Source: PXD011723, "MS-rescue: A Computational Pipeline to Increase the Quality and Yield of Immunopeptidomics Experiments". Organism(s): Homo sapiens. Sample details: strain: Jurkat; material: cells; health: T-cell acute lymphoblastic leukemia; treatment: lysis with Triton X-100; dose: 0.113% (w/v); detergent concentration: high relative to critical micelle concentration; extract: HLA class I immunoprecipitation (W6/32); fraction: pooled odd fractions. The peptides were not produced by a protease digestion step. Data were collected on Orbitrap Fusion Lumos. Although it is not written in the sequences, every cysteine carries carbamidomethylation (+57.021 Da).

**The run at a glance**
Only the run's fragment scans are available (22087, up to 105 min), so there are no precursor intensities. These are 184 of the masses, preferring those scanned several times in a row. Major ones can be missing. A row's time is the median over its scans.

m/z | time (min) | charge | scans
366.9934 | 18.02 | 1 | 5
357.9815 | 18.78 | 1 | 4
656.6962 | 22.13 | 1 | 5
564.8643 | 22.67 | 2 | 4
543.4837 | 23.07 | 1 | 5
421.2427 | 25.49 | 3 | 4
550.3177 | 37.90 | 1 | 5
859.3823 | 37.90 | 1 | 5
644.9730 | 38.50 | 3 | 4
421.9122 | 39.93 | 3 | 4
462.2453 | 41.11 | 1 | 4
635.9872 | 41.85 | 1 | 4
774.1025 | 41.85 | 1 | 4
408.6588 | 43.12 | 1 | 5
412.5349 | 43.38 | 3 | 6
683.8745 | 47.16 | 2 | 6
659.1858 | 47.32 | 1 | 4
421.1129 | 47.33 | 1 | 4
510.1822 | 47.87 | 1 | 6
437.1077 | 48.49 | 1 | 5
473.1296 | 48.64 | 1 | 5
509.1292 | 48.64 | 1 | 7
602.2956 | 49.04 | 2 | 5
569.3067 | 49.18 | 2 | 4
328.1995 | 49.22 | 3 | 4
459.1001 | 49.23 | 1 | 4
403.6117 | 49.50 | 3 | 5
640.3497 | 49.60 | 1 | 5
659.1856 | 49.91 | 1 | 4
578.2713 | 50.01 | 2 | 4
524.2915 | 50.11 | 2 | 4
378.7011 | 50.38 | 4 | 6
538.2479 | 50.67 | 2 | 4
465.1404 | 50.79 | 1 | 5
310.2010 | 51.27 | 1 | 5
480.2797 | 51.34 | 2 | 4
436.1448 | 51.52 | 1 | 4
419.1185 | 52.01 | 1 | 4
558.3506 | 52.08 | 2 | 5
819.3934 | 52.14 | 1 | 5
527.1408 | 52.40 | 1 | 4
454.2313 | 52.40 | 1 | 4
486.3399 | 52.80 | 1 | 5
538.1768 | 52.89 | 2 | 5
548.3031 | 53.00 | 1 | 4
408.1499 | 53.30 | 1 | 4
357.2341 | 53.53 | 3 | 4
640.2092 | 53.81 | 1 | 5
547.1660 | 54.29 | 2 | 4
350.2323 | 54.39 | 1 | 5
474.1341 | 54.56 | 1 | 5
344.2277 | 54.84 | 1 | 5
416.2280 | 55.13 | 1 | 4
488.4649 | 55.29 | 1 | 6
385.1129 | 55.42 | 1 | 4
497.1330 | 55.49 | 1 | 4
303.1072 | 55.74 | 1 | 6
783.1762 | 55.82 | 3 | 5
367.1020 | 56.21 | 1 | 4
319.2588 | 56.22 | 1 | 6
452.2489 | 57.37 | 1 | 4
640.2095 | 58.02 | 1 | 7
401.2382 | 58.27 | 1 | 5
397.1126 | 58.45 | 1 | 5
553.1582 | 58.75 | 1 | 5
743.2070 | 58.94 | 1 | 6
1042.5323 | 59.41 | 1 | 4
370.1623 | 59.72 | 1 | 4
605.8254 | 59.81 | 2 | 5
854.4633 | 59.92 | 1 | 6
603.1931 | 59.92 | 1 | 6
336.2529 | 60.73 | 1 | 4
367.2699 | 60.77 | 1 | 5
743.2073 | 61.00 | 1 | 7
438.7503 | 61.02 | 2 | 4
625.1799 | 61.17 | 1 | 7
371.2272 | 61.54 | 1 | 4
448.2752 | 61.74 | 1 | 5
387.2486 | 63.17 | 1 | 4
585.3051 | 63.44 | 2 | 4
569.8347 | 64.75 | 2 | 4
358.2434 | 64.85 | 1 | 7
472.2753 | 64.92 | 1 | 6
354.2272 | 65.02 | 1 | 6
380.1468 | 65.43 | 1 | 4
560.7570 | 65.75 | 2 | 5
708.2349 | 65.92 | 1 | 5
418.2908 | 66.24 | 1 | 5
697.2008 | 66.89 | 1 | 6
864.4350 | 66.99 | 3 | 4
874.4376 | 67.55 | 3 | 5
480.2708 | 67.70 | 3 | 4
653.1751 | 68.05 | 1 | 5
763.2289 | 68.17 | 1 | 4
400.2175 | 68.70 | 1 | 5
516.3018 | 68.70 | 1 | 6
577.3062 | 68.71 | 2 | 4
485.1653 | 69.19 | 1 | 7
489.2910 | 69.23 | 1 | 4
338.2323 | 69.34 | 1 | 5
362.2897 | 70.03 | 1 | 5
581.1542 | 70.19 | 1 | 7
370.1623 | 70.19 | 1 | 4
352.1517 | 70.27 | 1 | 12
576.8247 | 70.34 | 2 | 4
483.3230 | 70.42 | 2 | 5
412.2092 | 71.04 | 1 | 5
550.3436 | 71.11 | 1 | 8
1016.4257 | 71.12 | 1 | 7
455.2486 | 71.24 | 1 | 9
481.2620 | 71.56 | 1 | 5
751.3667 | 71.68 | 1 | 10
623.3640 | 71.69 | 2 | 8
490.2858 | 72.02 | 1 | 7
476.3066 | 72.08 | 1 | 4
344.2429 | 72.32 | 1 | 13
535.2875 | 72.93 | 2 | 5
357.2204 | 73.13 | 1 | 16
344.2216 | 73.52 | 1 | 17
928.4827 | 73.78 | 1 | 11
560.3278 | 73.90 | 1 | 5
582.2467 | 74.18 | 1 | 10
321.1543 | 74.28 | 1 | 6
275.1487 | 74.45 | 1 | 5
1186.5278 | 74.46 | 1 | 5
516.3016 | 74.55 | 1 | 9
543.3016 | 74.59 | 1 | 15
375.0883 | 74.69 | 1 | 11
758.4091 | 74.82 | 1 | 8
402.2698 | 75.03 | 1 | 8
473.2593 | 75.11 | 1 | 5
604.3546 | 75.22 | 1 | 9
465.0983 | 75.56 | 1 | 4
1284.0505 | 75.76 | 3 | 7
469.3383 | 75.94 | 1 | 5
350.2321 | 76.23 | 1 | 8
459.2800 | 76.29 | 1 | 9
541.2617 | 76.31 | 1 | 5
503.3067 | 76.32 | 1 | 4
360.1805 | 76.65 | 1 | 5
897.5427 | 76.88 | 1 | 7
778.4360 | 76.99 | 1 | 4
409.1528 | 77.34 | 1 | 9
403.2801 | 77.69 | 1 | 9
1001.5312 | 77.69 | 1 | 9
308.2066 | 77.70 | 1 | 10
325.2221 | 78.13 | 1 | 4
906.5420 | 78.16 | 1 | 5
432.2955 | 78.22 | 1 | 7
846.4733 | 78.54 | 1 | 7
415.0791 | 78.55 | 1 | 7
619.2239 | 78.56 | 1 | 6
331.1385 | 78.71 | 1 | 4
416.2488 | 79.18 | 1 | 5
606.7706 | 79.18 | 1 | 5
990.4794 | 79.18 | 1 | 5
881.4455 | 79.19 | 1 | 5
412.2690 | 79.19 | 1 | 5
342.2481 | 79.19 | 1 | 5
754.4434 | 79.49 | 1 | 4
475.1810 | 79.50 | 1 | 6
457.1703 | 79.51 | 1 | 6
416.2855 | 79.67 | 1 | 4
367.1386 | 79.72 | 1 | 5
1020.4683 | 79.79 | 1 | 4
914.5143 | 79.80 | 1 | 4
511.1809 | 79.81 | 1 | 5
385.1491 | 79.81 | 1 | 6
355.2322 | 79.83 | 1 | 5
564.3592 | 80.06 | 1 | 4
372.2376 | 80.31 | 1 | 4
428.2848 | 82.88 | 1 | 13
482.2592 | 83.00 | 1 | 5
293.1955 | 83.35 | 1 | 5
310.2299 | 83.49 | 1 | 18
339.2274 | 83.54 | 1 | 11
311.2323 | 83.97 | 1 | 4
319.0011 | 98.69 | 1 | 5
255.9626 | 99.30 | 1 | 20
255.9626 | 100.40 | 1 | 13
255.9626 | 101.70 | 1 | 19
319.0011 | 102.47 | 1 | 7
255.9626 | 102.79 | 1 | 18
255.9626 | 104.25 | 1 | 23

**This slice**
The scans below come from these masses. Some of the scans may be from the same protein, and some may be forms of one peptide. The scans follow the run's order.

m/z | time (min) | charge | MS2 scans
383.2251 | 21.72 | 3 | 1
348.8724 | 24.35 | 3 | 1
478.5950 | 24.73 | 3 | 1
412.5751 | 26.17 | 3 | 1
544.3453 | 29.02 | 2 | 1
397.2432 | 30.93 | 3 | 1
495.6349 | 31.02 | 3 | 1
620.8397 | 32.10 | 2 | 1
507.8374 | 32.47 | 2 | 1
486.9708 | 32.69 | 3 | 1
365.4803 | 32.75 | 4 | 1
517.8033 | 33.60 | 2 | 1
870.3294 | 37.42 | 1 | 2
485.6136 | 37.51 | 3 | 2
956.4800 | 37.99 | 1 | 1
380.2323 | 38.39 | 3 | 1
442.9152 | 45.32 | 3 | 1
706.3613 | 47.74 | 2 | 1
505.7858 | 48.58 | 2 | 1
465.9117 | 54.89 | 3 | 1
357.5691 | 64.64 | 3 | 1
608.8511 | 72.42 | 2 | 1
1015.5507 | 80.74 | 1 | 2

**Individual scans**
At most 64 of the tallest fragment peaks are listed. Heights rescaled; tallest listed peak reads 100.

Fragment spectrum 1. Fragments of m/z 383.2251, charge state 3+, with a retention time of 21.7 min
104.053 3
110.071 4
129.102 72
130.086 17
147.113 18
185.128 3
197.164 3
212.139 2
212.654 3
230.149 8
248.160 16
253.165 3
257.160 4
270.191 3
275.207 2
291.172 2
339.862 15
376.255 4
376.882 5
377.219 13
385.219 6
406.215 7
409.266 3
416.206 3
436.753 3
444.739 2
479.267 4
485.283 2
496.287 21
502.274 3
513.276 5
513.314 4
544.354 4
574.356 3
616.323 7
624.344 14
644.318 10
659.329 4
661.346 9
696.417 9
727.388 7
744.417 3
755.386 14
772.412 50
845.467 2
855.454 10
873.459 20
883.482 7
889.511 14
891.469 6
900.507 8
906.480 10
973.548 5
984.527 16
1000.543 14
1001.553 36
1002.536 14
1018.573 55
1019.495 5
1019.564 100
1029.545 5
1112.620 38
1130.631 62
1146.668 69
Top candidate: KLRDQMKTK
Estimated confidence: very strong
Could also be: n/a
Source protein: Exocyst complex component 6B (EXOC6B, Q9Y2D4)
Fragment matches:
104.053 3 immonium M
110.071 4 ?
129.102 72 y1-H2O
130.086 17 y1-NH3
147.113 18 y1
185.128 3 ?
197.164 3 ?
212.139 2 ?
212.654 3 ?
230.149 8 y2-H2O
248.160 16 y2
253.165 3 ?
257.160 4 b4²⁺
270.191 3 LR internal
275.207 2 ?
291.172 2 ?
339.862 15 ?
376.255 4 y3
376.882 5 ?
377.219 13 precursor-H2O³⁺
385.219 6 LRD internal
406.215 7 ?
409.266 3 ?
416.206 3 ?
436.753 3 ?
444.739 2 y7-H2O²⁺
479.267 4 ?
485.283 2 ?
496.287 21 b4-NH3
502.274 3 ?
513.276 5 LRDQ internal
513.314 4 b4
544.354 4 ?
574.356 3 ?
616.323 7 ?
624.344 14 b5-NH3
644.318 10 ?
659.329 4 ?
661.346 9 ?
696.417 9 ?
727.388 7 ?
744.417 3 a6
755.386 14 b6-NH3
772.412 50 b6
845.467 2 ?
855.454 10 ?
873.459 20 ?
883.482 7 b7-NH3
889.511 14 ?
891.469 6 ?
900.507 8 b7
906.480 10 y7
973.548 5 ?
984.527 16 b8-NH3
1000.543 14 ?
1001.553 36 b8
1002.536 14 y8-NH3
1018.573 55 ?
1019.495 5 ?
1019.564 100 y8
1029.545 5 ?
1112.620 38 ?
1130.631 62 ?
1146.668 69 ?

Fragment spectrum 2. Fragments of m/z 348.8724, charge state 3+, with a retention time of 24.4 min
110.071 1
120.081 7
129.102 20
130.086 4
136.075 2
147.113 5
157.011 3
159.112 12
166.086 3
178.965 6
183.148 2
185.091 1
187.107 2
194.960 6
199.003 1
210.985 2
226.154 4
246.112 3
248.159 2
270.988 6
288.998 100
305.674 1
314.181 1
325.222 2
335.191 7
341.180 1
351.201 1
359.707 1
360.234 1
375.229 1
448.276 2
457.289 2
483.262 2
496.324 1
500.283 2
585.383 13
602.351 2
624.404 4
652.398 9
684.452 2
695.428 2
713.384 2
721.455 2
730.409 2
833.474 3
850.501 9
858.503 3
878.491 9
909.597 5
Top candidate: SVKQGPISTK
Estimated confidence: very strong
Could also be: n/a
Source protein: F-BAR domain only protein 1 (FCHO1, O14526)
Fragment matches:
110.071 1 ?
120.081 7 ?
129.102 20 y1-H2O
130.086 4 y1-NH3
136.075 2 ?
147.113 5 y1
157.011 3 ?
159.112 12 a2
166.086 3 ?
178.965 6 ?
183.148 2 ?
185.091 1 ?
187.107 2 b2
194.960 6 ?
199.003 1 ?
210.985 2 ?
226.154 4 ?
246.112 3 ?
248.159 2 y2
270.988 6 ?
288.998 100 ?
305.674 1 ?
314.181 1 ?
325.222 2 ?
335.191 7 y3
341.180 1 ?
351.201 1 ?
359.707 1 ?
360.234 1 ?
375.229 1 ?
448.276 2 y4
457.289 2 ?
483.262 2 ?
496.324 1 ?
500.283 2 b5
585.383 13 ?
602.351 2 y6
624.404 4 ?
652.398 9 ?
684.452 2 ?
695.428 2 ?
713.384 2 y7-NH3
721.455 2 ?
730.409 2 y7
833.474 3 ?
850.501 9 ?
858.503 3 y8
878.491 9 ?
909.597 5 ?

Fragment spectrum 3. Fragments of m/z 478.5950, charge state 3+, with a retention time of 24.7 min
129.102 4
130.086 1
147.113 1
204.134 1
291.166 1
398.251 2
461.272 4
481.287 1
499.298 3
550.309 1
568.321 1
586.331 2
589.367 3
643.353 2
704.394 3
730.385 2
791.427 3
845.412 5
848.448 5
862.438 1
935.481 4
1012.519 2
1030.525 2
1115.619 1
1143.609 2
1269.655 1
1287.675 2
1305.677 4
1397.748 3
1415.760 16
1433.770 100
Top candidate: RLAGTSGSDKGLSGK
Estimated confidence: very strong
Could also be: n/a
Source protein: Thymocyte nuclear protein 1 (THYN1, Q9P016)
Fragment matches:
129.102 4 y1-H2O
130.086 1 y1-NH3
147.113 1 y1
204.134 1 y2
291.166 1 y3
398.251 2 b4
461.272 4 y5
481.287 1 b5-H2O
499.298 3 b5
550.309 1 ?
568.321 1 b6-H2O
586.331 2 b6
589.367 3 y6
643.353 2 b7
704.394 3 y7
730.385 2 b8
791.427 3 y8
845.412 5 b9
848.448 5 y9
862.438 1 ?
935.481 4 y10
1012.519 2 b11-H2O
1030.525 2 b11
1115.619 1 a12
1143.609 2 b12
1269.655 1 b14-H2O
1287.675 2 b14
1305.677 4 ?
1397.748 3 ?
1415.760 16 ?
1433.770 100 precursor

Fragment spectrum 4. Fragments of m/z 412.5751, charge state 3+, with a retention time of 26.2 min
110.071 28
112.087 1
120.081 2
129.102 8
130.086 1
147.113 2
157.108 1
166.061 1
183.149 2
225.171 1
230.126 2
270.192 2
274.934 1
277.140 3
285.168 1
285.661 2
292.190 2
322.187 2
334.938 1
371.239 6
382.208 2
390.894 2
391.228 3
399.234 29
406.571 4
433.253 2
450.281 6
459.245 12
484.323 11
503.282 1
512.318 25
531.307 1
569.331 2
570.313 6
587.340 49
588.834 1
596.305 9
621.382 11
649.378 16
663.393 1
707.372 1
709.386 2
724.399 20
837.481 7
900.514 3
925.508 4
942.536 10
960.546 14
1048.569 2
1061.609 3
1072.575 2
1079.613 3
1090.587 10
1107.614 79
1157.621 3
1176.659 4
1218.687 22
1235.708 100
Top candidate: RLEIHHRFK
Estimated confidence: very strong
Could also be: n/a
Source protein: DNA replication licensing factor MCM2 (MCM2, P49736)
Fragment matches:
110.071 28 immonium H
112.087 1 immonium R-NH3
120.081 2 immonium F
129.102 8 y1-H2O
130.086 1 y1-NH3
147.113 2 y1
157.108 1 ?
166.061 1 ?
183.149 2 ?
225.171 1 ?
230.126 2 ?
270.192 2 b2
274.934 1 ?
277.140 3 ?
285.168 1 ?
285.661 2 y4-NH3²⁺
292.190 2 ?
322.187 2 ?
334.938 1 ?
371.239 6 a3
382.208 2 b3-NH3
390.894 2 ?
391.228 3 ?
399.234 29 b3
406.571 4 precursor-H2O³⁺
433.253 2 y3-NH3
450.281 6 y3
459.245 12 ?
484.323 11 a4
503.282 1 ?
512.318 25 b4
531.307 1 y8-H2O²⁺
569.331 2 y4-H2O
570.313 6 y4-NH3
587.340 49 y4
588.834 1 ?
596.305 9 ?
621.382 11 a5
649.378 16 b5
663.393 1 ?
707.372 1 y5-NH3
709.386 2 ?
724.399 20 y5
837.481 7 y6
900.514 3 ?
925.508 4 b7-NH3
942.536 10 b7
960.546 14 ?
1048.569 2 ?
1061.609 3 ?
1072.575 2 b8-NH3
1079.613 3 y8
1090.587 10 ?
1107.614 79 ?
1157.621 3 ?
1176.659 4 ?
1218.687 22 ?
1235.708 100 precursor

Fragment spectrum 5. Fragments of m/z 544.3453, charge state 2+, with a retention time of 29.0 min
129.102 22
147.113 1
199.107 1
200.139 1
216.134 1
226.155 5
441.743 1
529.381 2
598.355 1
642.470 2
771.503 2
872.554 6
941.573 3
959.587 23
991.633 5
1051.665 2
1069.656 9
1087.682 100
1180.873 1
Top candidate: KSTELLIRK
Estimated confidence: very strong
Could also be: n/a
Source protein: Histone H3.1 (H3C1, P68431) (or a close relative)
Fragment matches:
129.102 22 y1-H2O
147.113 1 y1
199.107 1 b2-NH3
200.139 1 ?
216.134 1 b2
226.155 5 ?
441.743 1 ?
529.381 2 y4
598.355 1 ?
642.470 2 y5
771.503 2 y6
872.554 6 y7
941.573 3 b8
959.587 23 y8
991.633 5 ?
1051.665 2 ?
1069.656 9 ?
1087.682 100 precursor
1180.873 1 ?

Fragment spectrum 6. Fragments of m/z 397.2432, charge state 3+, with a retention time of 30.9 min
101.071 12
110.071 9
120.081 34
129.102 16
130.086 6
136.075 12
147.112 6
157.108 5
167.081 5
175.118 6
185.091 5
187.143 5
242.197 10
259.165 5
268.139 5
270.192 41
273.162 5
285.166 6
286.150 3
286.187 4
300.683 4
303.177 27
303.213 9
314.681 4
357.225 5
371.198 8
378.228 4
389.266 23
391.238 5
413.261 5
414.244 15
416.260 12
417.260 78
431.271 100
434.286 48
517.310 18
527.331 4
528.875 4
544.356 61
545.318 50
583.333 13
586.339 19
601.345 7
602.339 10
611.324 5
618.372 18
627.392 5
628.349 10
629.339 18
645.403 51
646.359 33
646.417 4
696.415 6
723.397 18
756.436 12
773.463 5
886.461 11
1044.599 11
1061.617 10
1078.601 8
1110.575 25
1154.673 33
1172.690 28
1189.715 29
Top candidate: RLFQTIQRK
Estimated confidence: very strong
Could also be: n/a
Source protein: Protein furry homolog-like (FRYL, O94915)
Fragment matches:
101.071 12 immonium Q
110.071 9 ?
120.081 34 immonium F
129.102 16 y1-H2O
130.086 6 y1-NH3
136.075 12 ?
147.112 6 y1
157.108 5 ?
167.081 5 ?
175.118 6 ?
185.091 5 ?
187.143 5 ?
242.197 10 a2
259.165 5 ?
268.139 5 ?
270.192 41 b2
273.162 5 b4²⁺
285.166 6 QR internal
286.150 3 ?
286.187 4 y2-NH3
300.683 4 ?
303.177 27 ?
303.213 9 y2
314.681 4 b5-H2O²⁺
357.225 5 ?
371.198 8 ?
378.228 4 y6-H2O²⁺
389.266 23 a3
391.238 5 precursor-H2O³⁺
413.261 5 y3-H2O
414.244 15 y3-NH3
416.260 12 ?
417.260 78 b3
431.271 100 y3
434.286 48 ?
517.310 18 y8²⁺
527.331 4 y4-NH3
528.875 4 ?
544.356 61 y4
545.318 50 b4
583.333 13 ?
586.339 19 ?
601.345 7 ?
602.339 10 ?
611.324 5 ?
618.372 18 a5
627.392 5 y5-H2O
628.349 10 b5-H2O
629.339 18 b5-NH3
645.403 51 y5
646.359 33 b5
646.417 4 ?
696.415 6 ?
723.397 18 ?
756.436 12 y6-NH3
773.463 5 y6
886.461 11 ?
1044.599 11 ?
1061.617 10 ?
1078.601 8 ?
1110.575 25 ?
1154.673 33 ?
1172.690 28 ?
1189.715 29 precursor

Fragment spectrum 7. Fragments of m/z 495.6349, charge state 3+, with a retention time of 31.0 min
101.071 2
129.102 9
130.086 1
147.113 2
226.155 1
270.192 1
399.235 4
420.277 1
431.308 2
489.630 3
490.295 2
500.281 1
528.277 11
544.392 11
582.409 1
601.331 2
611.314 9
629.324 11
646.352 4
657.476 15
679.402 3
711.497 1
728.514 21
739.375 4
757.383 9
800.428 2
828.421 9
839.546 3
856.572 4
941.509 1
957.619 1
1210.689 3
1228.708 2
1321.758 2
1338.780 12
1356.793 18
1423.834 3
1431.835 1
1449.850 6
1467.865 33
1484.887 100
Top candidate: RLEETQALLRKK
Estimated confidence: very strong
Could also be: n/a
Source protein: Dynactin subunit 1 (DCTN1, Q14203)
Fragment matches:
101.071 2 immonium Q
129.102 9 y1-H2O
130.086 1 y1-NH3
147.113 2 y1
226.155 1 ?
270.192 1 b2
399.235 4 b3
420.277 1 y7-NH3²⁺
431.308 2 y3
489.630 3 precursor-H2O³⁺
490.295 2 ?
500.281 1 a4
528.277 11 b4
544.392 11 y4
582.409 1 ?
601.331 2 a5
611.314 9 b5-H2O
629.324 11 b5
646.352 4 ?
657.476 15 y5
679.402 3 ?
711.497 1 ?
728.514 21 y6
739.375 4 b6-H2O
757.383 9 b6
800.428 2 a7
828.421 9 b7
839.546 3 y7-NH3
856.572 4 y7
941.509 1 b8
957.619 1 y8
1210.689 3 b10
1228.708 2 ?
1321.758 2 b11-NH3
1338.780 12 b11
1356.793 18 ?
1423.834 3 ?
1431.835 1 ?
1449.850 6 ?
1467.865 33 ?
1484.887 100 precursor

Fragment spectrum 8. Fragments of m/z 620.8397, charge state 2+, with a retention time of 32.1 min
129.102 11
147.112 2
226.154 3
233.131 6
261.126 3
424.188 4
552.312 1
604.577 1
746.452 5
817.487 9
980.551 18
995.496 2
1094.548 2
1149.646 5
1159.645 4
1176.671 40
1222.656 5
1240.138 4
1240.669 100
Top candidate: M(+15.99)LYAATRATVK
Estimated confidence: very strong
Could also be: n/a
Source protein: Twinfilin-2 (TWF2, Q6IBS0)
Fragment matches:
129.102 11 y1-H2O
147.112 2 y1
226.154 3 ?
233.131 6 a2
261.126 3 b2
424.188 4 b3
552.312 1 ?
604.577 1 ?
746.452 5 y7
817.487 9 y8
980.551 18 y9
995.496 2 b9
1094.548 2 ?
1149.646 5 ?
1159.645 4 ?
1176.671 40 ?
1222.656 5 ?
1240.138 4 ?
1240.669 100 precursor

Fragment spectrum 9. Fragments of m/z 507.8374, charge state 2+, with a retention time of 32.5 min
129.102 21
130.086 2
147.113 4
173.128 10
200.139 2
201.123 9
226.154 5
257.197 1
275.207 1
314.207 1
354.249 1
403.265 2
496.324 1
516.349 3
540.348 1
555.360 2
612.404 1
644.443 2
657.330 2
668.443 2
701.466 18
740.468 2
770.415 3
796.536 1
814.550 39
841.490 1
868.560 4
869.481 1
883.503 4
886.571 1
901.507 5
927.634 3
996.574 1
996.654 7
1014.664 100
Top candidate: SLLGKIGAKK
Estimated confidence: very strong
Could also be: n/a
Source protein: Craniofacial development protein 1 (CFDP1, Q9UEE9)
Fragment matches:
129.102 21 y1-H2O
130.086 2 y1-NH3
147.113 4 y1
173.128 10 a2
200.139 2 ?
201.123 9 b2
226.154 5 ?
257.197 1 y2-H2O
275.207 1 y2
314.207 1 b3
354.249 1 ?
403.265 2 y4
496.324 1 ?
516.349 3 y5
540.348 1 ?
555.360 2 ?
612.404 1 b6
644.443 2 y6
657.330 2 ?
668.443 2 ?
701.466 18 y7
740.468 2 b8
770.415 3 ?
796.536 1 ?
814.550 39 y8
841.490 1 ?
868.560 4 b9
869.481 1 ?
883.503 4 ?
886.571 1 ?
901.507 5 ?
927.634 3 y9
996.574 1 ?
996.654 7 ?
1014.664 100 precursor

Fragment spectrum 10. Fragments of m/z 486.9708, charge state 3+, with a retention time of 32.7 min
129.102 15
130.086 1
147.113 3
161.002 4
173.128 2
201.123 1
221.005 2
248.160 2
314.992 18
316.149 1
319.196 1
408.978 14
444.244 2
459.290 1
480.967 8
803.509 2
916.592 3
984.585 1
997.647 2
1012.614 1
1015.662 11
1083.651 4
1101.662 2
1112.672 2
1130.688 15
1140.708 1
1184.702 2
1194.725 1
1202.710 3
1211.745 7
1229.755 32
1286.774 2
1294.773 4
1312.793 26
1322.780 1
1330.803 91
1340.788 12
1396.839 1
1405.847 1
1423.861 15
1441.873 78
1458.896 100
Top candidate: KTVDVLSRKLATK
Estimated confidence: very strong
Could also be: n/a
Source protein: Cell division cycle 7-related protein kinase (CDC7, O00311)
Fragment matches:
129.102 15 y1-H2O
130.086 1 y1-NH3
147.113 3 y1
161.002 4 ?
173.128 2 TV-CO internal
201.123 1 TV internal
221.005 2 ?
248.160 2 y2
314.992 18 ?
316.149 1 TVD internal
319.196 1 y3
408.978 14 ?
444.244 2 b4
459.290 1 ?
480.967 8 precursor-H2O³⁺
803.509 2 y7
916.592 3 y8
984.585 1 ?
997.647 2 y9-H2O
1012.614 1 ?
1015.662 11 y9
1083.651 4 ?
1101.662 2 ?
1112.672 2 y10-H2O
1130.688 15 y10
1140.708 1 b10
1184.702 2 ?
1194.725 1 b11-NH3
1202.710 3 ?
1211.745 7 b11
1229.755 32 y11
1286.774 2 ?
1294.773 4 b12-H2O
1312.793 26 b12
1322.780 1 ?
1330.803 91 y12
1340.788 12 ?
1396.839 1 ?
1405.847 1 ?
1423.861 15 ?
1441.873 78 ?
1458.896 100 precursor

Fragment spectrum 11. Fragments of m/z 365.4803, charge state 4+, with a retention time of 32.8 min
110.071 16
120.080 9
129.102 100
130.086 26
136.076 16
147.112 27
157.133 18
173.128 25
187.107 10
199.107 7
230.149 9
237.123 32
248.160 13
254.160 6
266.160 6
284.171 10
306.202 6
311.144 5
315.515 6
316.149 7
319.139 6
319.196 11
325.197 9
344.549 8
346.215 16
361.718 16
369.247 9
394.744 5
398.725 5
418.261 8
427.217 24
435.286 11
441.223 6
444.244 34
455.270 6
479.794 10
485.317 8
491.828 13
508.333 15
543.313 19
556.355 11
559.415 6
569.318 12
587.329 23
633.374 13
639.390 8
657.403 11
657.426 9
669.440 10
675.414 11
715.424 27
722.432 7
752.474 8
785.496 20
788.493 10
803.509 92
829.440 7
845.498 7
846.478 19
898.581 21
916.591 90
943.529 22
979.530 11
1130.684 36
The same neutral mass as scan 10, in a different charge state and at about the same time. The peaks in common include scan 10's b4, y1, y2, y3, y7, y8 and y10.
Top candidate: KTVDVLSRKLATK
Estimated confidence: very strong
Could also be: n/a
Source protein: Cell division cycle 7-related protein kinase (CDC7, O00311)
Fragment matches:
110.071 16 ?
120.080 9 ?
129.102 100 y1-H2O
130.086 26 y1-NH3
136.076 16 ?
147.112 27 y1
157.133 18 ?
173.128 25 ?
187.107 10 ?
199.107 7 ?
230.149 9 b2
237.123 32 ?
248.160 13 y2
254.160 6 ?
266.160 6 ?
284.171 10 ?
306.202 6 y8³⁺
311.144 5 ?
315.515 6 ?
316.149 7 TVD internal
319.139 6 ?
319.196 11 y3
325.197 9 ?
344.549 8 ?
346.215 16 ?
361.718 16 ?
369.247 9 ?
394.744 5 ?
398.725 5 ?
418.261 8 ?
427.217 24 b4-NH3
435.286 11 ?
441.223 6 ?
444.244 34 b4
455.270 6 ?
479.794 10 ?
485.317 8 LSRK internal
491.828 13 ?
508.333 15 y9²⁺
543.313 19 b5
556.355 11 ?
559.415 6 ?
569.318 12 ?
587.329 23 ?
633.374 13 ?
639.390 8 ?
657.403 11 ?
657.426 9 ?
669.440 10 ?
675.414 11 ?
715.424 27 ?
722.432 7 ?
752.474 8 ?
785.496 20 y7-H2O
788.493 10 ?
803.509 92 y7
829.440 7 ?
845.498 7 ?
846.478 19 ?
898.581 21 y8-H2O
916.591 90 y8
943.529 22 ?
979.530 11 ?
1130.684 36 y10

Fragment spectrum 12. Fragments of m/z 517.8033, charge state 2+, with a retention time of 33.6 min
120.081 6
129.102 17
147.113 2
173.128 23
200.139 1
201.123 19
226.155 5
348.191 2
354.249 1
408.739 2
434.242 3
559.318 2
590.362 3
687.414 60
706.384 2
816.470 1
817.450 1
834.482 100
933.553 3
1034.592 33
Top candidate: SIFPSSRLK
Estimated confidence: very strong
Could also be: n/a
Source protein: Protein lyl-1 (LYL1, P12980)
Fragment matches:
120.081 6 immonium F
129.102 17 y1-H2O
147.113 2 y1
173.128 23 a2
200.139 1 ?
201.123 19 b2
226.155 5 ?
348.191 2 b3
354.249 1 ?
408.739 2 y7-H2O²⁺
434.242 3 ?
559.318 2 ?
590.362 3 y5
687.414 60 y6
706.384 2 ?
816.470 1 y7-H2O
817.450 1 y7-NH3
834.482 100 y7
933.553 3 ?
1034.592 33 precursor

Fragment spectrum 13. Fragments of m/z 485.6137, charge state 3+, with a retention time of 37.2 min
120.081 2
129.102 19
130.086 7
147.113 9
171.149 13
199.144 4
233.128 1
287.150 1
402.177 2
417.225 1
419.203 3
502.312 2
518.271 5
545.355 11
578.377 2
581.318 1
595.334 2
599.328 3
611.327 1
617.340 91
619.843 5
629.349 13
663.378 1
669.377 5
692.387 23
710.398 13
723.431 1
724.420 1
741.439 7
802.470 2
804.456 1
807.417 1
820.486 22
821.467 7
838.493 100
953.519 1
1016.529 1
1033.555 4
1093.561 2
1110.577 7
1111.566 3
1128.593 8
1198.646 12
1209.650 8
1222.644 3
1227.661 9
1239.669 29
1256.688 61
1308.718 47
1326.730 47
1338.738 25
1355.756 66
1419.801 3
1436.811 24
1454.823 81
Top candidate: VVFRDPYRFKK
Estimated confidence: very strong
Could also be: n/a
Source protein: Large ribosomal subunit protein uL2 (RPL8, P62917)
Fragment matches:
120.081 2 immonium F
129.102 19 y1-H2O
130.086 7 y1-NH3
147.113 9 y1
171.149 13 a2
199.144 4 b2
233.128 1 ?
287.150 1 ?
402.177 2 ?
417.225 1 PYR internal
419.203 3 FRD internal
502.312 2 b4
518.271 5 VFRD internal
545.355 11 ?
578.377 2 y4
581.318 1 ?
595.334 2 YRFK internal
599.328 3 b5-H2O
611.327 1 ?
617.340 91 b5
619.843 5 y9-H2O²⁺
629.349 13 ?
663.378 1 ?
669.377 5 y10-H2O²⁺
692.387 23 PYRFK internal
710.398 13 ?
723.431 1 ?
724.420 1 y5-NH3
741.439 7 y5
802.470 2 ?
804.456 1 ?
807.417 1 ?
820.486 22 ?
821.467 7 y6-NH3
838.493 100 y6
953.519 1 y7
1016.529 1 b8-NH3
1033.555 4 b8
1093.561 2 ?
1110.577 7 ?
1111.566 3 ?
1128.593 8 ?
1198.646 12 ?
1209.650 8 ?
1222.644 3 ?
1227.661 9 ?
1239.669 29 y9-NH3
1256.688 61 y9
1308.718 47 b10
1326.730 47 ?
1338.738 25 y10-NH3
1355.756 66 y10
1419.801 3 ?
1436.811 24 ?
1454.823 81 precursor

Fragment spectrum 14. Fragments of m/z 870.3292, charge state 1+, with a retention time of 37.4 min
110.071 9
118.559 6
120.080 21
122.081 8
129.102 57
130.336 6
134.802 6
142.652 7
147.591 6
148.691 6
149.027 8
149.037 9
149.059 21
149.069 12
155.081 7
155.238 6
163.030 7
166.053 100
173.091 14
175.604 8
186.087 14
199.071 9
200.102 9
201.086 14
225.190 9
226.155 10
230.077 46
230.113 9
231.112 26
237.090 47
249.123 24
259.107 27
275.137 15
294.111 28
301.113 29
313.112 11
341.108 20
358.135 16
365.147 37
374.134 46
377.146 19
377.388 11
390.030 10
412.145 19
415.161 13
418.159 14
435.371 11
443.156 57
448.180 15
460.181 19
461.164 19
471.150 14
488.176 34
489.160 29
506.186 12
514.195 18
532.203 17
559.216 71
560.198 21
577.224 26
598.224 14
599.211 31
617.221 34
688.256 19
Top candidate: EFDNAGAM(+15.99)
Estimated confidence: very strong
Could also be: n/a
Source protein: Serine/threonine-protein phosphatase PP1-alpha catalytic subunit (PPP1CA, P62136) (or a close relative)
Fragment matches:
110.071 9 ?
118.559 6 ?
120.080 21 immonium F
122.081 8 ?
129.102 57 ?
130.336 6 ?
134.802 6 ?
142.652 7 ?
147.591 6 ?
148.691 6 ?
149.027 8 ?
149.037 9 ?
149.059 21 ?
149.069 12 ?
155.081 7 ?
155.238 6 ?
163.030 7 ?
166.053 100 y1
173.091 14 y2-CH4SO
175.604 8 ?
186.087 14 ?
199.071 9 ?
200.102 9 AGA internal
201.086 14 ?
225.190 9 ?
226.155 10 ?
230.077 46 ?
230.113 9 y3-CH4SO
231.112 26 ?
237.090 47 y2
249.123 24 a2
259.107 27 ?
275.137 15 ?
294.111 28 y3
301.113 29 DNA internal
313.112 11 ?
341.108 20 ?
358.135 16 DNAG internal
365.147 37 y4
374.134 46 ?
377.146 19 FDN internal
377.388 11 ?
390.030 10 ?
412.145 19 ?
415.161 13 ?
418.159 14 ?
435.371 11 ?
443.156 57 ?
448.180 15 FDNA internal
460.181 19 ?
461.164 19 ?
471.150 14 ?
488.176 34 b4-H2O
489.160 29 b4-NH3
506.186 12 b4
514.195 18 ?
532.203 17 ?
559.216 71 b5-H2O
560.198 21 b5-NH3
577.224 26 b5
598.224 14 ?
599.211 31 ?
617.221 34 b6-NH3
688.256 19 b7-NH3

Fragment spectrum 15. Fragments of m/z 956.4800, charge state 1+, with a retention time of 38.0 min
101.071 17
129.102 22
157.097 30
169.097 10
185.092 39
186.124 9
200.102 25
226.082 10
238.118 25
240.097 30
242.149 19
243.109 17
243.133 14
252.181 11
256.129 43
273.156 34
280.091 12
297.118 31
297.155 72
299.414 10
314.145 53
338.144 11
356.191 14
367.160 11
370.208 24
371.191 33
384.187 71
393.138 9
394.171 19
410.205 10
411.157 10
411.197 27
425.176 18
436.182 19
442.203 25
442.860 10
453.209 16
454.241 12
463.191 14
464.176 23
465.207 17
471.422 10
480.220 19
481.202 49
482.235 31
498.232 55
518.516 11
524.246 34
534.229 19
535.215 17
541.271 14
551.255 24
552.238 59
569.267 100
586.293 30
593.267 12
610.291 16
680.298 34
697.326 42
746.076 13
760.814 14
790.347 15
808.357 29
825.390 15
Top candidate: SPAQNAQQL
Estimated confidence: very strong
Could also be: n/a
Source protein: Engulfment and cell motility protein 1 (ELMO1, Q92556)
Fragment matches:
101.071 17 immonium Q
129.102 22 ?
157.097 30 a2
169.097 10 ?
185.092 39 b2
186.124 9 ?
200.102 25 ?
226.082 10 ?
238.118 25 ?
240.097 30 ?
242.149 19 y2-H2O
243.109 17 ?
243.133 14 ?
252.181 11 ?
256.129 43 b3
273.156 34 ?
280.091 12 ?
297.118 31 ?
297.155 72 PAQ internal
299.414 10 ?
314.145 53 AQN internal
338.144 11 ?
356.191 14 a4
367.160 11 b4-NH3
370.208 24 y3-H2O
371.191 33 ?
384.187 71 b4
393.138 9 ?
394.171 19 ?
410.205 10 ?
411.157 10 ?
411.197 27 PAQN internal
425.176 18 ?
436.182 19 ?
442.203 25 QNAQ internal
442.860 10 ?
453.209 16 ?
454.241 12 ?
463.191 14 ?
464.176 23 ?
465.207 17 ?
471.422 10 ?
480.220 19 b5-H2O
481.202 49 b5-NH3
482.235 31 PAQNA internal
498.232 55 b5
518.516 11 ?
524.246 34 ?
534.229 19 ?
535.215 17 ?
541.271 14 a6
551.255 24 b6-H2O
552.238 59 b6-NH3
569.267 100 b6
586.293 30 ?
593.267 12 ?
610.291 16 PAQNAQ internal
680.298 34 b7-NH3
697.326 42 b7
746.076 13 ?
760.814 14 ?
790.347 15 ?
808.357 29 b8-NH3
825.390 15 b8

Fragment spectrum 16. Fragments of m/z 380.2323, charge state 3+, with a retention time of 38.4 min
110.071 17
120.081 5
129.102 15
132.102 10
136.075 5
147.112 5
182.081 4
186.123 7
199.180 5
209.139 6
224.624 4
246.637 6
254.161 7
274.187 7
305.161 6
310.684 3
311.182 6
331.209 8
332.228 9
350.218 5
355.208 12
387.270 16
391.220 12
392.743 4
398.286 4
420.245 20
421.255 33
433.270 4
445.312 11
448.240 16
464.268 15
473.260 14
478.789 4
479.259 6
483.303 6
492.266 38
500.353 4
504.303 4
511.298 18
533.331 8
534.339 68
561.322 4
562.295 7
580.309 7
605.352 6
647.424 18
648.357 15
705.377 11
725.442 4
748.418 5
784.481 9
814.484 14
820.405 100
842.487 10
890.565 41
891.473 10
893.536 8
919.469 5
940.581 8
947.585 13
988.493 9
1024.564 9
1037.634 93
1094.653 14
Top candidate: TPRHIIVRF
Estimated confidence: very strong
Could also be: n/a
Source protein: LINE-1 retrotransposable element ORF1 protein (L1RE1, Q9UN81)
Fragment matches:
110.071 17 immonium H
120.081 5 immonium F
129.102 15 ?
132.102 10 ?
136.075 5 ?
147.112 5 ?
182.081 4 ?
186.123 7 ?
199.180 5 ?
209.139 6 ?
224.624 4 ?
246.637 6 b4²⁺
254.161 7 ?
274.187 7 ?
305.161 6 y2-NH3
310.684 3 ?
311.182 6 ?
331.209 8 ?
332.228 9 ?
350.218 5 ?
355.208 12 b3
387.270 16 ?
391.220 12 PRH internal
392.743 4 y6²⁺
398.286 4 ?
420.245 20 ?
421.255 33 y3
433.270 4 ?
445.312 11 ?
448.240 16 ?
464.268 15 a4
473.260 14 ?
478.789 4 b8-NH3²⁺
479.259 6 ?
483.303 6 ?
492.266 38 b4
500.353 4 ?
504.303 4 PRHI internal
511.298 18 ?
533.331 8 ?
534.339 68 y4
561.322 4 ?
562.295 7 ?
580.309 7 ?
605.352 6 b5
647.424 18 y5
648.357 15 ?
705.377 11 ?
725.442 4 ?
748.418 5 ?
784.481 9 y6
814.484 14 ?
820.405 100 ?
842.487 10 ?
890.565 41 ?
891.473 10 ?
893.536 8 ?
919.469 5 ?
940.581 8 y7
947.585 13 ?
988.493 9 ?
1024.564 9 ?
1037.634 93 y8
1094.653 14 ?

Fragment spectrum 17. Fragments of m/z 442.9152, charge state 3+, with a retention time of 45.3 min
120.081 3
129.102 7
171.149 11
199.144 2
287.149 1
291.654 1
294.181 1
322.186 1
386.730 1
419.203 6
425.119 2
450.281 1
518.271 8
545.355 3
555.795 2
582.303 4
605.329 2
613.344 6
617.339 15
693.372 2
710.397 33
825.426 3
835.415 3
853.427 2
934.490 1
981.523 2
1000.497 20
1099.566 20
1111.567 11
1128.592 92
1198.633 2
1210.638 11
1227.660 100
Against scan 13, the neutral mass is about 128.10 Da lighter. The peaks in common include that scan's b2 and b5. Shifted by that mass: scan 13's y4 to 450.281 (y3 here), y5 to 613.344 (y4 here), y6 to 710.397 (y5 here), y7 to 825.426 (y6 here), y9 to 1128.592 (y8 here).
Top candidate: VVFRDPYRFK
Estimated confidence: very strong
Could also be: n/a
Source protein: Large ribosomal subunit protein uL2 (RPL8, P62917)
Fragment matches:
120.081 3 immonium F
129.102 7 y1-H2O
171.149 11 a2
199.144 2 b2
287.149 1 ?
291.654 1 ?
294.181 1 y2
322.186 1 ?
386.730 1 ?
419.203 6 FRD internal
425.119 2 ?
450.281 1 y3
518.271 8 VFRD internal
545.355 3 ?
555.795 2 y8-H2O²⁺
582.303 4 b9-NH3²⁺
605.329 2 y9-H2O²⁺
613.344 6 y4
617.339 15 b5
693.372 2 y5-NH3
710.397 33 y5
825.426 3 y6
835.415 3 ?
853.427 2 ?
934.490 1 ?
981.523 2 y7
1000.497 20 ?
1099.566 20 ?
1111.567 11 y8-NH3
1128.592 92 y8
1198.633 2 ?
1210.638 11 y9-NH3
1227.660 100 y9

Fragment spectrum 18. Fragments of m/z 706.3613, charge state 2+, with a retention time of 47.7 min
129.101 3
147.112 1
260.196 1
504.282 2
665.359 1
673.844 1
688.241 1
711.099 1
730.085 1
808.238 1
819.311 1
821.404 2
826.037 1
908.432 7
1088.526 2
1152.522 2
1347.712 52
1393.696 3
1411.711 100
Top candidate: RQGNFFASPM(+15.99)LK
Estimated confidence: strong
Could also be: n/a
Source protein: Rac GTPase-activating protein 1 (RACGAP1, Q9H0H5)
Fragment matches:
129.101 3 y1-H2O
147.112 1 y1
260.196 1 y2
504.282 2 y4
665.359 1 ?
673.844 1 ?
688.241 1 ?
711.099 1 ?
730.085 1 ?
808.238 1 ?
819.311 1 ?
821.404 2 b7
826.037 1 ?
908.432 7 b8
1088.526 2 b10-CH4SO
1152.522 2 b10
1347.712 52 ?
1393.696 3 ?
1411.711 100 precursor

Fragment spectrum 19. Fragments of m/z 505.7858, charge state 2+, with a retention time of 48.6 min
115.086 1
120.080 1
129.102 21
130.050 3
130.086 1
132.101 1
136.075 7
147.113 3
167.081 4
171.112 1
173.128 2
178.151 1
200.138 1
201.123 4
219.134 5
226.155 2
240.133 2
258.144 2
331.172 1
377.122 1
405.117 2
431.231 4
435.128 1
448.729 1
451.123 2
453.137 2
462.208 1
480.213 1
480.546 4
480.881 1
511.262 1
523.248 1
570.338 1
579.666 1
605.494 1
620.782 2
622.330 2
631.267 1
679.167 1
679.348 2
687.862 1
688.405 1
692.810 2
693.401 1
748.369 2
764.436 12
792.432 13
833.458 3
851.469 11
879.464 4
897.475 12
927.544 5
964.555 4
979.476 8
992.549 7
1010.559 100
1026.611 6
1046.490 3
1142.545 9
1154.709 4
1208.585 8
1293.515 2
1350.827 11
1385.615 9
Top candidate: no reliable match

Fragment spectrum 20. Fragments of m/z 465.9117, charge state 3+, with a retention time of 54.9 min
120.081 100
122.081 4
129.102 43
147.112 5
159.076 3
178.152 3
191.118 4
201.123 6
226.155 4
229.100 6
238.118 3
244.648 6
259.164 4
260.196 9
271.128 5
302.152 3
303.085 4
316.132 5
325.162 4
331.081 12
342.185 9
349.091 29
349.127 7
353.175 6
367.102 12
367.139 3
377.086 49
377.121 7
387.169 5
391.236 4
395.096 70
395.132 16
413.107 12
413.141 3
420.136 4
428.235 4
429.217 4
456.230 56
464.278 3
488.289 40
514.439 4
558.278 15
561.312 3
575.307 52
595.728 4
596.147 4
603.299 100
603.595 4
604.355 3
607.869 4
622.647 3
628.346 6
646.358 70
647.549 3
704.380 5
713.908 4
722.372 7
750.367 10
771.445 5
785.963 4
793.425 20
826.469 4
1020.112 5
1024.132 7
Relative to scan 18, this peptide measures about 15.99 Da lighter. Shared peaks include that scan's y1 and y2. Shifted by that mass: that scan's y4 to 488.289.
Top candidate: RQGNFFASPMLK
Estimated confidence: very strong
Could also be: n/a
Source protein: Rac GTPase-activating protein 1 (RACGAP1, Q9H0H5)
Fragment matches:
120.081 100 immonium F
122.081 4 ?
129.102 43 y1-H2O
147.112 5 y1
159.076 3 AS internal
178.152 3 ?
191.118 4 ?
201.123 6 ?
226.155 4 ?
229.100 6 PM internal
238.118 3 ?
244.648 6 y4²⁺
259.164 4 ?
260.196 9 y2
271.128 5 ?
302.152 3 b5²⁺
303.085 4 ?
316.132 5 SPM internal
325.162 4 b3-NH3
331.081 12 ?
342.185 9 b3
349.091 29 ?
349.127 7 ?
353.175 6 ?
367.102 12 ?
367.139 3 ?
377.086 49 ?
377.121 7 ?
387.169 5 ASPM internal
391.236 4 y3
395.096 70 ?
395.132 16 ?
413.107 12 ?
413.141 3 ?
420.136 4 ?
428.235 4 a4
429.217 4 SPML internal
456.230 56 b4
464.278 3 ?
488.289 40 y4
514.439 4 ?
558.278 15 ?
561.312 3 ?
575.307 52 a5
595.728 4 ?
596.147 4 ?
603.299 100 b5
603.595 4 ?
604.355 3 ?
607.869 4 ?
622.647 3 ?
628.346 6 y6-H2O
646.358 70 y6
647.549 3 ?
704.380 5 ?
713.908 4 ?
722.372 7 a6
750.367 10 b6
771.445 5 ?
785.963 4 ?
793.425 20 y7
826.469 4 ?
1020.112 5 ?
1024.132 7 ?

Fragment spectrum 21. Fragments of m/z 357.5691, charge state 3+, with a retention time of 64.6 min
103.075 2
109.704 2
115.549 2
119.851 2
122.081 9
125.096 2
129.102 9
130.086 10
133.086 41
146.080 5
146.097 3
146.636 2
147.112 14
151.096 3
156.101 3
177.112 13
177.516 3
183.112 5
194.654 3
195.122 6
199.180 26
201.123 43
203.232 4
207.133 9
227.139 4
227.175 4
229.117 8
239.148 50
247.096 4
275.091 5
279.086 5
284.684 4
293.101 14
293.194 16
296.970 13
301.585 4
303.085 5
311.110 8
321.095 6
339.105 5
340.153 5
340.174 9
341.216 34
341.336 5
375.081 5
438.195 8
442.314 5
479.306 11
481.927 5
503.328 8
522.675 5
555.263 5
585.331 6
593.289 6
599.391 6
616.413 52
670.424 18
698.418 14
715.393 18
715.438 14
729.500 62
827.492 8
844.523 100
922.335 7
Top candidate: LLDIIRSLK
Estimated confidence: very strong
Could also be: n/a
Source protein: Acyl-CoA 6-desaturase (FADS2, O95864)
Fragment matches:
103.075 2 ?
109.704 2 ?
115.549 2 ?
119.851 2 ?
122.081 9 ?
125.096 2 ?
129.102 9 y1-H2O
130.086 10 y1-NH3
133.086 41 ?
146.080 5 ?
146.097 3 ?
146.636 2 ?
147.112 14 y1
151.096 3 ?
156.101 3 ?
177.112 13 ?
177.516 3 ?
183.112 5 ?
194.654 3 ?
195.122 6 ?
199.180 26 a2
201.123 43 ?
203.232 4 ?
207.133 9 ?
227.139 4 ?
227.175 4 b2
229.117 8 ?
239.148 50 ?
247.096 4 ?
275.091 5 ?
279.086 5 ?
284.684 4 ?
293.101 14 ?
293.194 16 ?
296.970 13 ?
301.585 4 ?
303.085 5 ?
311.110 8 ?
321.095 6 ?
339.105 5 ?
340.153 5 ?
340.174 9 ?
341.216 34 ?
341.336 5 ?
375.081 5 ?
438.195 8 ?
442.314 5 ?
479.306 11 y8²⁺
481.927 5 ?
503.328 8 y4
522.675 5 ?
555.263 5 ?
585.331 6 ?
593.289 6 ?
599.391 6 y5-NH3
616.413 52 y5
670.424 18 ?
698.418 14 ?
715.393 18 ?
715.438 14 ?
729.500 62 y6
827.492 8 y7-NH3
844.523 100 y7
922.335 7 ?

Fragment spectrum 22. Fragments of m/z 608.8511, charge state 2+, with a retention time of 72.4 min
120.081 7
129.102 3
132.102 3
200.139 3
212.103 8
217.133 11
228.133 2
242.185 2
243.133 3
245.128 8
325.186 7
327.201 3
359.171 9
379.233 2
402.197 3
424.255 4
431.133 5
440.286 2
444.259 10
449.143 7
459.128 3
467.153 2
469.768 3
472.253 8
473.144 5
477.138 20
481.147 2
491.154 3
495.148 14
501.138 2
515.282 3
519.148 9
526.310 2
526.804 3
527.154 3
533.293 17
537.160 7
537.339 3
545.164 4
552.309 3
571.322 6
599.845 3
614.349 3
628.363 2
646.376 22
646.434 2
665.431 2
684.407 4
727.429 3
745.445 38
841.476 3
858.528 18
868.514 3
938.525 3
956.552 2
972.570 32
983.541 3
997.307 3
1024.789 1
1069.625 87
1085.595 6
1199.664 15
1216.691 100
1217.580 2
Top candidate: FPNIVIKGSEL
Estimated confidence: very strong
Could also be: n/a
Source protein: Pre-mRNA-processing-splicing factor 8 (PRPF8, Q6P2Q9)
Fragment matches:
120.081 7 immonium F
129.102 3 ?
132.102 3 y1
200.139 3 NI-CO internal
212.103 8 PN internal
217.133 11 a2
228.133 2 NI internal
242.185 2 IK internal
243.133 3 y2-H2O
245.128 8 b2
325.186 7 PNI internal
327.201 3 NIV internal
359.171 9 b3
379.233 2 ?
402.197 3 KGSE internal
424.255 4 PNIV internal
431.133 5 ?
440.286 2 NIVI internal
444.259 10 a4
449.143 7 ?
459.128 3 ?
467.153 2 ?
469.768 3 ?
472.253 8 b4
473.144 5 ?
477.138 20 ?
481.147 2 ?
491.154 3 ?
495.148 14 ?
501.138 2 ?
515.282 3 y5-H2O
519.148 9 ?
526.310 2 y10-H2O²⁺
526.804 3 y10-NH3²⁺
527.154 3 ?
533.293 17 y5
537.160 7 ?
537.339 3 PNIVI internal
545.164 4 ?
552.309 3 ?
571.322 6 b5
599.845 3 precursor-H2O²⁺
614.349 3 ?
628.363 2 y6-H2O
646.376 22 y6
646.434 2 ?
665.431 2 PNIVIK internal
684.407 4 b6
727.429 3 y7-H2O
745.445 38 y7
841.476 3 ?
858.528 18 y8
868.514 3 ?
938.525 3 ?
956.552 2 b9
972.570 32 y9
983.541 3 ?
997.307 3 ?
1024.789 1 ?
1069.625 87 y10
1085.595 6 b10
1199.664 15 ?
1216.691 100 precursor
1217.580 2 ?

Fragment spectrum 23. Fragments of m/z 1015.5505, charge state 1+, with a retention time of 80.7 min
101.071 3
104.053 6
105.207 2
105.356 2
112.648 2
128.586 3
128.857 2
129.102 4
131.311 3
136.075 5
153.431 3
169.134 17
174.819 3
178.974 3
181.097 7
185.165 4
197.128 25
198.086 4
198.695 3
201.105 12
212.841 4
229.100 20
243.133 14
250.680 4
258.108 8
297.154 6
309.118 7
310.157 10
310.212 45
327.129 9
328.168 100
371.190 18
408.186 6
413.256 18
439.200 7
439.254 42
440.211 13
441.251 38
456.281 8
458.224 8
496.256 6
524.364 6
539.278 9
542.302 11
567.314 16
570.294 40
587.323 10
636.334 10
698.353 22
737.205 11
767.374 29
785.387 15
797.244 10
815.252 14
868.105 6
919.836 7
Top candidate: MPVLEQSVL
Estimated confidence: very strong
Could also be: n/a
Source protein: Lysine-specific demethylase 5A (KDM5A, P29375) (or a close relative)
Fragment matches:
101.071 3 immonium Q
104.053 6 immonium M
105.207 2 ?
105.356 2 ?
112.648 2 ?
128.586 3 ?
128.857 2 ?
129.102 4 ?
131.311 3 ?
136.075 5 ?
153.431 3 ?
169.134 17 ?
174.819 3 ?
178.974 3 ?
181.097 7 ?
185.165 4 ?
197.128 25 ?
198.086 4 ?
198.695 3 ?
201.105 12 a2
212.841 4 ?
229.100 20 b2
243.133 14 ?
250.680 4 ?
258.108 8 ?
297.154 6 ?
309.118 7 ?
310.157 10 ?
310.212 45 PVL internal
327.129 9 ?
328.168 100 b3
371.190 18 LEQ internal
408.186 6 ?
413.256 18 a4
439.200 7 ?
439.254 42 PVLE internal
440.211 13 ?
441.251 38 b4
456.281 8 ?
458.224 8 LEQS internal
496.256 6 ?
524.364 6 ?
539.278 9 ?
542.302 11 a5
567.314 16 PVLEQ internal
570.294 40 b5
587.323 10 ?
636.334 10 ?
698.353 22 b6
737.205 11 ?
767.374 29 b7-H2O
785.387 15 b7
797.244 10 ?
815.252 14 ?
868.105 6 ?
919.836 7 ?

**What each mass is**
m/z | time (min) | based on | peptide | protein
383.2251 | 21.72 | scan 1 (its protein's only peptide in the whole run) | KLRDQMKTK | EXOC6B (rests on one peptide)
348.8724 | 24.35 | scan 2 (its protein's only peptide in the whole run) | SVKQGPISTK | FCHO1 (rests on one peptide)
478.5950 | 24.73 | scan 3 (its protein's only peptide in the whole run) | RLAGTSGSDKGLSGK | THYN1 (rests on one peptide)
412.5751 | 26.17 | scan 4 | RLEIHHRFK | MCM2
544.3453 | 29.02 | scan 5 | KSTELLIRK | H3C1 (or a close relative)
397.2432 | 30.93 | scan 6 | RLFQTIQRK | FRYL
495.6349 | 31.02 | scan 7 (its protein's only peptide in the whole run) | RLEETQALLRKK | DCTN1 (rests on one peptide)
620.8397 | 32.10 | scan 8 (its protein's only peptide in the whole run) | M(+15.99)LYAATRATVK | TWF2 (rests on one peptide)
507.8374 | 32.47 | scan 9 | SLLGKIGAKK | CFDP1
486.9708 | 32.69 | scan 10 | KTVDVLSRKLATK | CDC7
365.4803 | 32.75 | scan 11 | KTVDVLSRKLATK | CDC7
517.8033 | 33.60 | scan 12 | SIFPSSRLK | LYL1
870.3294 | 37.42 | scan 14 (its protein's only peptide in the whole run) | EFDNAGAM(+15.99) | PPP1CA (or a close relative) (rests on one peptide)
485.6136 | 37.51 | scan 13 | VVFRDPYRFKK | RPL8
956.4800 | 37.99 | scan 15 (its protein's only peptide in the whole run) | SPAQNAQQL | ELMO1 (rests on one peptide)
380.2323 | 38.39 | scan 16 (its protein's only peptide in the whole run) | TPRHIIVRF | L1RE1 (rests on one peptide)
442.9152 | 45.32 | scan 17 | VVFRDPYRFK | RPL8
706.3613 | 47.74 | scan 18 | RQGNFFASPM(+15.99)LK | RACGAP1
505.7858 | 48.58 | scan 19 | unlabelled | -
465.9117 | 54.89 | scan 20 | RQGNFFASPMLK | RACGAP1
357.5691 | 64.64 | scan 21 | LLDIIRSLK | FADS2
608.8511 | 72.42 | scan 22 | FPNIVIKGSEL | PRPF8
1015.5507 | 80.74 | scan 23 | MPVLEQSVL | KDM5A (or a close relative)

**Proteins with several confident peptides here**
- Scans 13 and 17: 2 peptides of Large ribosomal subunit protein uL2 (RPL8, P62917). These scans cover residues 61-71 of its 257 residues.